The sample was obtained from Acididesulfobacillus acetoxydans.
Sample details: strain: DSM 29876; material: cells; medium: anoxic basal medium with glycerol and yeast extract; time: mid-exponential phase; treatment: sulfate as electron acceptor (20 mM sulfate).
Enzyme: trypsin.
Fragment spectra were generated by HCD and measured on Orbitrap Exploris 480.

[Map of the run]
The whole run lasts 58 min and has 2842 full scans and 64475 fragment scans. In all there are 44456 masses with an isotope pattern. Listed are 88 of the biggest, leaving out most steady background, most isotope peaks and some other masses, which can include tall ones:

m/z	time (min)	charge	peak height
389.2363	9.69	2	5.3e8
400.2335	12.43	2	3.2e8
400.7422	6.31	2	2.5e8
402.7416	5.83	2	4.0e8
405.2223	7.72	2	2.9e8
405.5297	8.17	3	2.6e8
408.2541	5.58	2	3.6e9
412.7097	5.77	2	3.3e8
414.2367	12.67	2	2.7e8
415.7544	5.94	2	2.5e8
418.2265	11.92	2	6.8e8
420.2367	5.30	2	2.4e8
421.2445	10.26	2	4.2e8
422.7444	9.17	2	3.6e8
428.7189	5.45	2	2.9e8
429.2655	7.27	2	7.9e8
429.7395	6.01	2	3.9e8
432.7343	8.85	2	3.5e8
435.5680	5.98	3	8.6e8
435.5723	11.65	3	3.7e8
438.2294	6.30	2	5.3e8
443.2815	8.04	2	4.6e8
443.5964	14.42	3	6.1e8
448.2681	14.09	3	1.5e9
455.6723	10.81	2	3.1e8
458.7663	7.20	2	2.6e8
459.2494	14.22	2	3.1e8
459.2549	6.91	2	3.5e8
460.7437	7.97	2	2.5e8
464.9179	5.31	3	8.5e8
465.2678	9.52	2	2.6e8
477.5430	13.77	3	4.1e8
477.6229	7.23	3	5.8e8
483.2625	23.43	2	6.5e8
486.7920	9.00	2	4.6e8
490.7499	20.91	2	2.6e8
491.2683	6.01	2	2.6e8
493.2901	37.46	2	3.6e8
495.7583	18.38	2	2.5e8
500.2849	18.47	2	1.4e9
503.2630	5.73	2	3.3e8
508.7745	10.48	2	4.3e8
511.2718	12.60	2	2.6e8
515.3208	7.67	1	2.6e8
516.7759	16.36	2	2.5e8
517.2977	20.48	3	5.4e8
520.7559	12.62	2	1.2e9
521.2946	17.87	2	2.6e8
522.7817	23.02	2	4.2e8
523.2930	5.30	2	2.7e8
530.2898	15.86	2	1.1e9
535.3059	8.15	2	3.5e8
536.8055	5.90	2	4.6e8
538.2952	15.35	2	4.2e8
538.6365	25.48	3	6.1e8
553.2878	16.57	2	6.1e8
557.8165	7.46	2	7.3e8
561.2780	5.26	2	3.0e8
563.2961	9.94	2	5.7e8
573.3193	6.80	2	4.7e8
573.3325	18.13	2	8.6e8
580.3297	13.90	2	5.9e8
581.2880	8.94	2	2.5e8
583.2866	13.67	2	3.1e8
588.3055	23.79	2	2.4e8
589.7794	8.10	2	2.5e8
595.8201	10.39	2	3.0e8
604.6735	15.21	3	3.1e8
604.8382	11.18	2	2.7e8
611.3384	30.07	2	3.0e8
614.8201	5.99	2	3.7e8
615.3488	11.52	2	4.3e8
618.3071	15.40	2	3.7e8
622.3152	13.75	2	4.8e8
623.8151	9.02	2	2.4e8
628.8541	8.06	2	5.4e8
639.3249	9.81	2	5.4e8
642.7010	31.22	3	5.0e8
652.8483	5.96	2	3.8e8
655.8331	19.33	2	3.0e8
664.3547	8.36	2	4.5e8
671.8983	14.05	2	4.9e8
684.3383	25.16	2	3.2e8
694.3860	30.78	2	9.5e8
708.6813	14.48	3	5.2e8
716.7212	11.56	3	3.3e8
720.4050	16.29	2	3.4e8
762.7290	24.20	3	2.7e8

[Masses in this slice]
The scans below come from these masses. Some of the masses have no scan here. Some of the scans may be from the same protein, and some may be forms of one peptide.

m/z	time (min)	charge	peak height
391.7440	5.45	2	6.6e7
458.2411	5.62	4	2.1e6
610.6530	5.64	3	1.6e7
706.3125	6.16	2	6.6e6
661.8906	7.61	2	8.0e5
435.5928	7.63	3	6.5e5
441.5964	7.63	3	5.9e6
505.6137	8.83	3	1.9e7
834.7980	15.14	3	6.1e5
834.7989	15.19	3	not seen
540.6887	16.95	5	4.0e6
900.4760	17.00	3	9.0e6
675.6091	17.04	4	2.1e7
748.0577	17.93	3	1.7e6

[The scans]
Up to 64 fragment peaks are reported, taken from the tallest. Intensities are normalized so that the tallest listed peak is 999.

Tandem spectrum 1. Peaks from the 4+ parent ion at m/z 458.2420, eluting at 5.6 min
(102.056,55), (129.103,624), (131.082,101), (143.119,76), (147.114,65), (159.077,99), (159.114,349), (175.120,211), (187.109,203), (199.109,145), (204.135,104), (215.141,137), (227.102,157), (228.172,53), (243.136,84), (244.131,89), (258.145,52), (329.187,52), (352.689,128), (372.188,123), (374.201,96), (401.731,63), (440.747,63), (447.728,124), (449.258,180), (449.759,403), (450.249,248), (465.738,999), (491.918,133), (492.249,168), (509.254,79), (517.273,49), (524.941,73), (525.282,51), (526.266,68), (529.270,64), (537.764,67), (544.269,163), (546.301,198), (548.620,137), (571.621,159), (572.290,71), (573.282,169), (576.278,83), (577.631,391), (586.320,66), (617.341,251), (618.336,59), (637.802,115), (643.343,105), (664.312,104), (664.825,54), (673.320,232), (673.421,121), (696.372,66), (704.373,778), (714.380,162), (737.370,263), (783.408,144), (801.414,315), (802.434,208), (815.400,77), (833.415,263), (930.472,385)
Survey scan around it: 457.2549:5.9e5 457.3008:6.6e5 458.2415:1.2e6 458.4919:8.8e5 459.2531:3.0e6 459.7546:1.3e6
Rank 1: VSAVKAEAGSPESAGREGK
Estimated probability: 0.99
Marked peaks: 147.11 (y1); 204.14 (y2); 546.30 (y5); 617.34 (y6); 704.37 (y7); 352.69 (y7 2+); 833.42 (y8); 930.47 (y9); 465.74 (y9 2+); 509.25 (y10 2+); 537.76 (y11 2+); 573.28 (y12 2+); 637.80 (y13 2+); 673.32 (y14 2+); 737.37 (y15 2+); 491.92 (y15 3+); 524.94 (y16 3+); 548.62 (y17 3+); 577.63 (y18 3+); 187.11 (b2); 258.15 (b3); 129.10 (y1-H2O); 529.27 (y5-NH3); 815.40 (y8-H2O); 664.31 (y14-H2O 2+); 159.11 (a2); 131.08 (int(SA-CO)); 159.08 (int(SA)); 199.11 (int(PE-CO)); 227.10 (int(PE)); 228.17 (int(VK)); 329.19 (int(KAE)); 102.06 (E immonium); 492.25 (y15 3+ isotope)

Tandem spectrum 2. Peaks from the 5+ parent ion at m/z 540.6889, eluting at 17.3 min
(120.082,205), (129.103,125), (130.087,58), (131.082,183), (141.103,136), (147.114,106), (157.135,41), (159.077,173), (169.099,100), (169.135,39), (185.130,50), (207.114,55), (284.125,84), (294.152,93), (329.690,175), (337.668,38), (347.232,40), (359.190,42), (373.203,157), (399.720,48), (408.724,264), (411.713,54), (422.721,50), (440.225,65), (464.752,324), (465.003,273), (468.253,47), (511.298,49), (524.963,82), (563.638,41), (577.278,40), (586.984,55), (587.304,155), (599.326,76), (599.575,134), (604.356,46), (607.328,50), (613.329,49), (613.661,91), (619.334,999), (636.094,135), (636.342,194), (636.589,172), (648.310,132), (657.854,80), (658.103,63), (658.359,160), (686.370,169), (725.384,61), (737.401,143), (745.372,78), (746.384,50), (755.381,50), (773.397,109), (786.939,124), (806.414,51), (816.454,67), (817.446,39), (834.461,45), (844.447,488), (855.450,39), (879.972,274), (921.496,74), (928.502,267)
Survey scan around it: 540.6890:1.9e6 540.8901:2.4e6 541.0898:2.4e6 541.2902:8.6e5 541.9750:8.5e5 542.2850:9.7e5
Rank 1: ASFGREPVPADVGREPLSTEKETVK
Estimated probability: 0.99
Marked peaks: 147.11 (y1); 347.23 (y3); 834.46 (y7); 921.50 (y8); 737.40 (y13 2+); 786.94 (y14 2+); 524.96 (y14 3+); 879.97 (y16 2+); 586.98 (y16 3+); 928.50 (y17 2+); 619.33 (y17 3+); 159.08 (b2); 648.31 (b6); 745.37 (b7); 844.45 (b8); 422.72 (b8 2+); 129.10 (y1-H2O); 130.09 (y1-NH3); 816.45 (y7-H2O); 817.45 (y7-NH3); 408.72 (y7-H2O 2+); 131.08 (a2); 141.10 (int(PA-CO)); 169.10 (int(PA)); 284.13 (int(PAD)); 440.23 (int(GREP)); 120.08 (F immonium)

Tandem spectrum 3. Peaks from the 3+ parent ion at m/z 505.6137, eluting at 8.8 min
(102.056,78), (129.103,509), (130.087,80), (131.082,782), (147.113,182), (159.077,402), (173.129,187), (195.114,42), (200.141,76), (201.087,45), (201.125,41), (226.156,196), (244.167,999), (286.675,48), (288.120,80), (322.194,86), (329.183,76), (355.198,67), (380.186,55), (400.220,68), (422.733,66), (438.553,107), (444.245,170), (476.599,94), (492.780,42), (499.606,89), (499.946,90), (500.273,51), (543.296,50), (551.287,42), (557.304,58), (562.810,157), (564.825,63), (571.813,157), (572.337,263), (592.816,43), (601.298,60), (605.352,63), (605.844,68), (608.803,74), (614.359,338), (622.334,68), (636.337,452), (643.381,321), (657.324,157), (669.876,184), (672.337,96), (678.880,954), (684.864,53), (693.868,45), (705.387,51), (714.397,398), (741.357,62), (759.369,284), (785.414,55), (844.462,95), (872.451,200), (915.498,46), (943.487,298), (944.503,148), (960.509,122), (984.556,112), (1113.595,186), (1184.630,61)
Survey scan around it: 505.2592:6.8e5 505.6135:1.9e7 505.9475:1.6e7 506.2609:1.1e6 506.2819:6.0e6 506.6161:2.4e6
Rank 1: SAEVRESIAKAEPK
Estimated probability: 0.99
Marked peaks: 147.11 (y1); 244.17 (y2); 444.25 (y4); 572.34 (y5); 286.68 (y5 2+); 643.38 (y6); 322.19 (y6 2+); 564.83 (y10 2+); 614.36 (y11 2+); 678.88 (y12 2+); 714.40 (y13 2+); 476.60 (y13 3+); 159.08 (b2); 288.12 (b3); 543.30 (b5); 672.34 (b6); 759.37 (b7); 380.19 (b7 2+); 872.45 (b8); 943.49 (b9); 571.81 (b11 2+); 636.34 (b12 2+); 684.86 (b13 2+); 129.10 (y1-H2O); 130.09 (y1-NH3); 226.16 (y2-H2O); 355.20 (y3-H2O); 605.35 (y11-H2O 2+); 605.84 (y11-NH3 2+); 669.88 (y12-H2O 2+); 705.39 (y13-H2O 2+); 741.36 (b7-H2O); 562.81 (b11-H2O 2+); 131.08 (a2); 844.46 (a8); 915.50 (a9); 499.61 (prec-H2O 3+); 173.13 (int(SI-CO)); 200.14 (int(AK)); 201.09 (int(AE)); 201.13 (int(SI)); 329.18 (int(KAE)); 400.22 (int(AKAE)); 102.06 (E immonium)

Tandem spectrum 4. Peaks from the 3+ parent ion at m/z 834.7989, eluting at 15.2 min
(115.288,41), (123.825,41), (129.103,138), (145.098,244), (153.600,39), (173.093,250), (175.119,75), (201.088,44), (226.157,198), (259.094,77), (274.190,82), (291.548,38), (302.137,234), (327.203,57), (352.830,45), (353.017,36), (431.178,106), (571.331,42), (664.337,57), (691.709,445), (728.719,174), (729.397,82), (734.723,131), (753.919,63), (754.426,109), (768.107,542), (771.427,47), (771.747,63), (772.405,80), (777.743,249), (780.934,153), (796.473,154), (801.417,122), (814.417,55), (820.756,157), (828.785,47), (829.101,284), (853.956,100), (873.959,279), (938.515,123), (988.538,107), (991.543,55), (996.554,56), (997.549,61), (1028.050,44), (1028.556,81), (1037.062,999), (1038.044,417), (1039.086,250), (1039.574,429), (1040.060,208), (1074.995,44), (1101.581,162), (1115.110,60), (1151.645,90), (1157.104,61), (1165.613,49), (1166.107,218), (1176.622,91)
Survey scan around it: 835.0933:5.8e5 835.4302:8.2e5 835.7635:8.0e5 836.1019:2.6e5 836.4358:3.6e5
Rank 1: AEPKPAEVRESIAKAEPKPAEVR
Estimated probability: 0.90
Marked peaks: 175.12 (y1); 274.19 (y2); 571.33 (y5); 796.47 (y7); 996.55 (y9); 1039.09 (y19 2+); 1151.65 (y21 2+); 768.11 (y21 3+); 201.09 (b2); 753.92 (b14 2+); 853.96 (b16 2+); 1115.11 (b21 2+); 754.43 (y14-NH3 2+); 1176.62 (b11-H2O); 780.93 (b15-NH3 2+); 173.09 (a2); 828.79 (prec-H2O 3+); 997.55 (y9 isotope)

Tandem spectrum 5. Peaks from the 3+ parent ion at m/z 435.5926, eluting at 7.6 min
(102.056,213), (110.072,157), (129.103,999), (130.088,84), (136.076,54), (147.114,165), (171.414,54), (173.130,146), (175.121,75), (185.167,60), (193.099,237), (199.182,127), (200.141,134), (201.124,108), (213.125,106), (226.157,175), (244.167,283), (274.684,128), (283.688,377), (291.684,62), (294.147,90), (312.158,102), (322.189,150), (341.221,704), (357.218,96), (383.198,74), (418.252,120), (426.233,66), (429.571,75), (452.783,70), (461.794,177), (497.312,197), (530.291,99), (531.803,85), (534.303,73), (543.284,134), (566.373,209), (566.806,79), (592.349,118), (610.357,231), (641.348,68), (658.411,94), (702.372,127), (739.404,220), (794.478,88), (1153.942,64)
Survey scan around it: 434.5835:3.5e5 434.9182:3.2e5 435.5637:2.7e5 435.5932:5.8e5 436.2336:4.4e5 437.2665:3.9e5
Rank 1: [Glu->pyro-Glu]-ESIAKVEPKPPK
Estimated probability: 0.65
Close rivals: something else (prob. 0.35)
Marked peaks: 147.11 (y1); 244.17 (y2); 341.22 (y3); 566.37 (y5); 283.69 (y5 2+); 794.48 (y7); 461.79 (y8 2+); 497.31 (y9 2+); 312.16 (b3); 383.20 (b4); 610.36 (b6); 739.40 (b7); 129.10 (y1-H2O); 130.09 (y1-NH3); 226.16 (y2-H2O); 452.78 (y8-H2O 2+); 294.15 (b3-H2O); 592.35 (b6-H2O); 173.13 (int(SI-CO)); 200.14 (int(AK)); 201.12 (int(SI)); 357.22 (int(KVE)); 102.06 (E immonium)

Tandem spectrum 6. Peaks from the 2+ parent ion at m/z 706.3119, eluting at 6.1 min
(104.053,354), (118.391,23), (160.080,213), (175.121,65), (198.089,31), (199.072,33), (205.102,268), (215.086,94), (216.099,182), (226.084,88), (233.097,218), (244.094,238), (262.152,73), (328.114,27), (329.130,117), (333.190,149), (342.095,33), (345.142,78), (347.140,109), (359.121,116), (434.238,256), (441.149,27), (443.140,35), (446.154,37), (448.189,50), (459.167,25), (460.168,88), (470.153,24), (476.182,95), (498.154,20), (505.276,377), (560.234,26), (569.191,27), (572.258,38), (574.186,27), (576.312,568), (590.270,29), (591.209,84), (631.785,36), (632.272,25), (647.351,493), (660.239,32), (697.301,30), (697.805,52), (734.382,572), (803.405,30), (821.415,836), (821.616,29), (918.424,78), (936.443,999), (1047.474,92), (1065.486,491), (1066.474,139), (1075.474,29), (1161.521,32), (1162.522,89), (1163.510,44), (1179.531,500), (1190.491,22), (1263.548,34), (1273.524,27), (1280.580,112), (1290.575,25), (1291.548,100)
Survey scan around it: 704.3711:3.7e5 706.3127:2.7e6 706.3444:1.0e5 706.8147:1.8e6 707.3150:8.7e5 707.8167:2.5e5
Rank 1: MTNEDSSAAATASR
Estimated probability: 0.99
Marked peaks: 175.12 (y1); 262.15 (y2); 333.19 (y3); 434.24 (y4); 505.28 (y5); 576.31 (y6); 647.35 (y7); 734.38 (y8); 821.42 (y9); 936.44 (y10); 1065.49 (y11); 1179.53 (y12); 590.27 (y12 2+); 1280.58 (y13); 233.10 (b2); 347.14 (b3); 476.18 (b4); 591.21 (b5); 803.41 (y9-H2O); 918.42 (y10-H2O); 1047.47 (y11-H2O); 1161.52 (y12-H2O); 1263.55 (y13-NH3); 631.79 (y13-H2O 2+); 215.09 (b2-H2O); 329.13 (b3-H2O); 574.19 (b5-NH3); 660.24 (b6-H2O); 205.10 (a2); 448.19 (a4); 697.81 (prec-NH3 2+); 198.09 (int(TN-H2O)); 216.10 (int(TN)); 226.08 (int(NE-H2O)); 244.09 (int(NE)); 345.14 (int(TNE)); 359.12 (int(NED)); 446.15 (int(NEDS)); 460.17 (int(TNED)); 104.05 (M immonium)

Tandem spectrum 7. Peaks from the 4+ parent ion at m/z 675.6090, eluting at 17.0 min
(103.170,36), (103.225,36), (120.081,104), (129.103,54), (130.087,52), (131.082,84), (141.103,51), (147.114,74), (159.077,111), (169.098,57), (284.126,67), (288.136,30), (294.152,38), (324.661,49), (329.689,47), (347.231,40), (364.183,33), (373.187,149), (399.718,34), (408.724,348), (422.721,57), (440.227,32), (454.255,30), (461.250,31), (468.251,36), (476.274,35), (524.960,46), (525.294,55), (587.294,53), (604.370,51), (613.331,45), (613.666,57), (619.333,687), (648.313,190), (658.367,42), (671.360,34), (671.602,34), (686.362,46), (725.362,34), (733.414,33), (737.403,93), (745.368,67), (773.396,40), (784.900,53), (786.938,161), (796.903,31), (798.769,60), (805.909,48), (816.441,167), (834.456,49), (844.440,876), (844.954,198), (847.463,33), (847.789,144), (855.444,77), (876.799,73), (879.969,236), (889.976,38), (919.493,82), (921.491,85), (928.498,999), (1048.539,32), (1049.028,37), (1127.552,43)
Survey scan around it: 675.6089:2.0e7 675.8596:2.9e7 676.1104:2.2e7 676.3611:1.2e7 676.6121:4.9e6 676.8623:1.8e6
The same neutral mass as scan 2, in a different charge state and at about the same time. Shared peaks include scan 2's y7, y8, y13 2+, y14 2+, y14 3+, y16 2+, y17 2+ and y17 3+.
Rank 1: ASFGREPVPADVGREPLSTEKETVK
Estimated probability: 0.99
Marked peaks: 147.11 (y1); 347.23 (y3); 476.27 (y4); 604.37 (y5); 733.41 (y6); 834.46 (y7); 921.49 (y8); 461.25 (y8 2+); 737.40 (y13 2+); 786.94 (y14 2+); 524.96 (y14 3+); 879.97 (y16 2+); 928.50 (y17 2+); 619.33 (y17 3+); 798.77 (y22 3+); 847.79 (y23 3+); 876.80 (y24 3+); 159.08 (b2); 648.31 (b6); 324.66 (b6 2+); 745.37 (b7); 373.19 (b7 2+); 844.44 (b8); 422.72 (b8 2+); 1127.55 (b11); 784.90 (b15 2+); 889.98 (b17 2+); 1048.54 (b20 2+); 129.10 (y1-H2O); 130.09 (y1-NH3); 919.49 (y17-H2O 2+); 288.14 (b3-H2O); 364.18 (b7-H2O 2+); 131.08 (a2); 816.44 (a8); 141.10 (int(PA-CO)); 169.10 (int(PA)); 284.13 (int(PAD)); 440.23 (int(GREP)); 120.08 (F immonium); 525.29 (y14 3+ isotope)

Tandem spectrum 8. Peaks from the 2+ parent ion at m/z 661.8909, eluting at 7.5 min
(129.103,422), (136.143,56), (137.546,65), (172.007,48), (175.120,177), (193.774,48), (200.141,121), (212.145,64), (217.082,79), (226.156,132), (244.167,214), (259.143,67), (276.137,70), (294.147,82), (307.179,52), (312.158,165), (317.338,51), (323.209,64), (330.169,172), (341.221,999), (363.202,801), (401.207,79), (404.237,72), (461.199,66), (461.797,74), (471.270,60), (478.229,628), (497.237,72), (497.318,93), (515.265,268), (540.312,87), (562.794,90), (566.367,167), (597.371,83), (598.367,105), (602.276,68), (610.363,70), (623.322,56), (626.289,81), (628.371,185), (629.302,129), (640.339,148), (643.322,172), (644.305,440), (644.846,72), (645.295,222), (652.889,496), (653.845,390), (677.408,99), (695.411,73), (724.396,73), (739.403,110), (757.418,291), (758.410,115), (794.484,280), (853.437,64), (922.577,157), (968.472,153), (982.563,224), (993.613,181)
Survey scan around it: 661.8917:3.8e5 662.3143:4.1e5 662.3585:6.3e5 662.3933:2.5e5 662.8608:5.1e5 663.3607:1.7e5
Rank 1: ESIAKVEPKPPK
Estimated probability: 0.99
Marked peaks: 244.17 (y2); 341.22 (y3); 566.37 (y5); 695.41 (y6); 794.48 (y7); 922.58 (y8); 461.80 (y8 2+); 993.61 (y9); 497.32 (y9 2+); 597.37 (y11 2+); 217.08 (b2); 330.17 (b3); 401.21 (b4); 628.37 (b6); 757.42 (b7); 982.56 (b9); 540.31 (b10 2+); 129.10 (y1-H2O); 226.16 (y2-H2O); 323.21 (y3-H2O); 677.41 (y6-H2O); 312.16 (b3-H2O); 610.36 (b6-H2O); 739.40 (b7-H2O); 652.89 (prec-H2O 2+); 200.14 (int(AK))

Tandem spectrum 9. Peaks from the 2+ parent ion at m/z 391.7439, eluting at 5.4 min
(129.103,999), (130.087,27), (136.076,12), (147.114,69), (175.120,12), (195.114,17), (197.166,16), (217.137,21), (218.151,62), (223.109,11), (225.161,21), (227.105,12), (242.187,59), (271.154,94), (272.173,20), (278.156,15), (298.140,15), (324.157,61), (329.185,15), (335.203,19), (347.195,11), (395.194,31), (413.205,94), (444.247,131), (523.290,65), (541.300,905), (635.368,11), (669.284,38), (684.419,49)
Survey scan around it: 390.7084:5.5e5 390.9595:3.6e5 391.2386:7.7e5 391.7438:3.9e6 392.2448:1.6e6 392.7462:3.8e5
Rank 1: LKPPEAK
Estimated probability: 0.99
Marked peaks: 147.11 (y1); 218.15 (y2); 347.20 (y3); 444.25 (y4); 541.30 (y5); 271.15 (y5 2+); 335.20 (y6 2+); 242.19 (b2); 129.10 (y1-H2O); 130.09 (y1-NH3); 329.19 (y3-H2O); 523.29 (y5-H2O); 225.16 (b2-NH3); 195.11 (int(PP)); 227.11 (int(PE)); 298.14 (int(PEA)); 324.16 (int(PPE)); 395.19 (int(PPEA))

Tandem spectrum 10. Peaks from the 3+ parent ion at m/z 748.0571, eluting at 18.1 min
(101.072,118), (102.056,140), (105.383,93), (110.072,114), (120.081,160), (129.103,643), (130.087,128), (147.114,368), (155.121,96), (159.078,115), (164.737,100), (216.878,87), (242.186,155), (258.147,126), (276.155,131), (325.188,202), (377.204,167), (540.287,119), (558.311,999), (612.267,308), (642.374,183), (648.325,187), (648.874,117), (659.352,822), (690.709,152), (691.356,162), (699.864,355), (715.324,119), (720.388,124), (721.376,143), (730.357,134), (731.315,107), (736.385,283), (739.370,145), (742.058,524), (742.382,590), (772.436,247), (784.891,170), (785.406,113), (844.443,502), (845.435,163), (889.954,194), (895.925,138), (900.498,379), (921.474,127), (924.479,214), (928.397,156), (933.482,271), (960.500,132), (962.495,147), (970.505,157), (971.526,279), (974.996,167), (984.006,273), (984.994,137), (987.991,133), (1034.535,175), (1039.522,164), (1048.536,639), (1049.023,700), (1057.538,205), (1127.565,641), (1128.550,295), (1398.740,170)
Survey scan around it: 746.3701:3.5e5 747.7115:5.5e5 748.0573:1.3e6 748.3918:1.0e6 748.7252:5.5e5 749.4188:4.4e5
Relative to scan 7, the neutral mass is about 457.26 Da lighter. The peaks in common include that scan's b2, b8, b11, b15 2+, b20 2+ and y1. Shifted by that mass, divided by the ion's charge: that scan's y6 to 276.16 (y2 here), y7 to 377.20 (y3 here), y14 2+ to 558.31 (y10 2+ here), y17 2+ to 699.86 (y13 2+ here).
Rank 1: ASFGREPVPADVGREPLSTEK
Estimated probability: 0.90
Marked peaks: 147.11 (y1); 276.16 (y2); 377.20 (y3); 558.31 (y10 2+); 1398.74 (y13); 699.86 (y13 2+); 159.08 (b2); 844.44 (b8); 1127.57 (b11); 784.89 (b15 2+); 889.95 (b17 2+); 933.48 (b18 2+); 984.01 (b19 2+); 1048.54 (b20 2+); 129.10 (y1-H2O); 130.09 (y1-NH3); 258.15 (y2-H2O); 785.41 (y7-H2O); 691.36 (y13-NH3 2+); 960.50 (y18-NH3 2+); 924.48 (b18-H2O 2+); 975.00 (b19-H2O 2+); 1039.52 (b20-H2O 2+); 742.06 (prec-H2O 3+); 742.38 (prec-NH3 3+); 102.06 (E immonium); 120.08 (F immonium)

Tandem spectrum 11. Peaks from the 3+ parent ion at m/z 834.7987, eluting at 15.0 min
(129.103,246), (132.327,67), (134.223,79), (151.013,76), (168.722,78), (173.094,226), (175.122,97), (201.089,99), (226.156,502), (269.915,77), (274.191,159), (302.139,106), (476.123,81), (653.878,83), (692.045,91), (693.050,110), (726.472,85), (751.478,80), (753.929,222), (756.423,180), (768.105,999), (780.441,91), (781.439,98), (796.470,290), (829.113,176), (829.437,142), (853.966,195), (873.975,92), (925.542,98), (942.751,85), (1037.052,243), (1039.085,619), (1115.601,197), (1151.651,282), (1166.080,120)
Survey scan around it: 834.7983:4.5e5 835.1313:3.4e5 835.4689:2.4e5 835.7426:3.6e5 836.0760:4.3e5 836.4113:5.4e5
Same precursor as scan 4 and at about the same time. Recurring here: scan 4's b14 2+, b16 2+, y1, y2, y7, y19 2+, y21 2+ and y21 3+.
Rank 1: AEPKPAEVRESIAKAEPKPAEVR
Estimated probability: 0.90
Marked peaks: 175.12 (y1); 274.19 (y2); 796.47 (y7); 1039.09 (y19 2+); 1151.65 (y21 2+); 768.11 (y21 3+); 201.09 (b2); 753.93 (b14 2+); 853.97 (b16 2+); 780.44 (b15-H2O 2+); 173.09 (a2); 829.11 (prec-NH3 3+)

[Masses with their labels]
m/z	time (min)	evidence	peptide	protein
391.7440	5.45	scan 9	LKPPEAK	Beta-defensin antibiotic antimicrobial defensin beta signal defensin bd-32 defb-32 (A0A8S0W8J0)
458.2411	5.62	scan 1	VSAVKAEAGSPESAGREGK	Beta-defensin antibiotic antimicrobial defensin beta signal defensin bd-32 defb-32 (A0A8S0W8J0)
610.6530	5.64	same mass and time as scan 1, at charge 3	VSAVKAEAGSPESAGREGK	Beta-defensin antibiotic antimicrobial defensin beta signal defensin bd-32 defb-32 (A0A8S0W8J0)
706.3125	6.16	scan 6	MTNEDSSAAATASR	gpmI
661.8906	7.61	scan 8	ESIAKVEPKPPK	Beta-defensin antibiotic antimicrobial defensin beta signal defensin bd-32 defb-32 (A0A8S0W8J0)
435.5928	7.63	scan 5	[Glu->pyro-Glu]-ESIAKVEPKPPK (uncertain)	Beta-defensin antibiotic antimicrobial defensin beta signal defensin bd-32 defb-32 (A0A8S0W8J0), if the peptide is right
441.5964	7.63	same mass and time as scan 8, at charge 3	ESIAKVEPKPPK	Beta-defensin antibiotic antimicrobial defensin beta signal defensin bd-32 defb-32 (A0A8S0W8J0)
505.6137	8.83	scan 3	SAEVRESIAKAEPK	Beta-defensin antibiotic antimicrobial defensin beta signal defensin bd-32 defb-32 (A0A8S0W8J0)
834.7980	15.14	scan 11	AEPKPAEVRESIAKAEPKPAEVR	Beta-defensin antibiotic antimicrobial defensin beta signal defensin bd-32 defb-32 (A0A8S0W8J0)
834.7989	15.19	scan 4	AEPKPAEVRESIAKAEPKPAEVR	Beta-defensin antibiotic antimicrobial defensin beta signal defensin bd-32 defb-32 (A0A8S0W8J0)
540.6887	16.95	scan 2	ASFGREPVPADVGREPLSTEKETVK	Beta-defensin antibiotic antimicrobial defensin beta signal defensin bd-32 defb-32 (A0A8S0W8J0)
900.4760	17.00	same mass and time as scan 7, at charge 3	ASFGREPVPADVGREPLSTEKETVK	Beta-defensin antibiotic antimicrobial defensin beta signal defensin bd-32 defb-32 (A0A8S0W8J0)
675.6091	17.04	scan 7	ASFGREPVPADVGREPLSTEKETVK	Beta-defensin antibiotic antimicrobial defensin beta signal defensin bd-32 defb-32 (A0A8S0W8J0)
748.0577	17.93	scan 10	ASFGREPVPADVGREPLSTEK	Beta-defensin antibiotic antimicrobial defensin beta signal defensin bd-32 defb-32 (A0A8S0W8J0)

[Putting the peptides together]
- Scans 1, 2, 3, 4, 7, 8, 9, 10 and 11: 7 peptides of Beta-defensin antibiotic antimicrobial defensin beta signal defensin bd-32 defb-32 (DEACI_2519, A0A8S0W8J0). These scans cover residues 358-380, 418-431, 437-448, 472-497 and 500-524 of its 630 residues. Scan 5 may belong here too.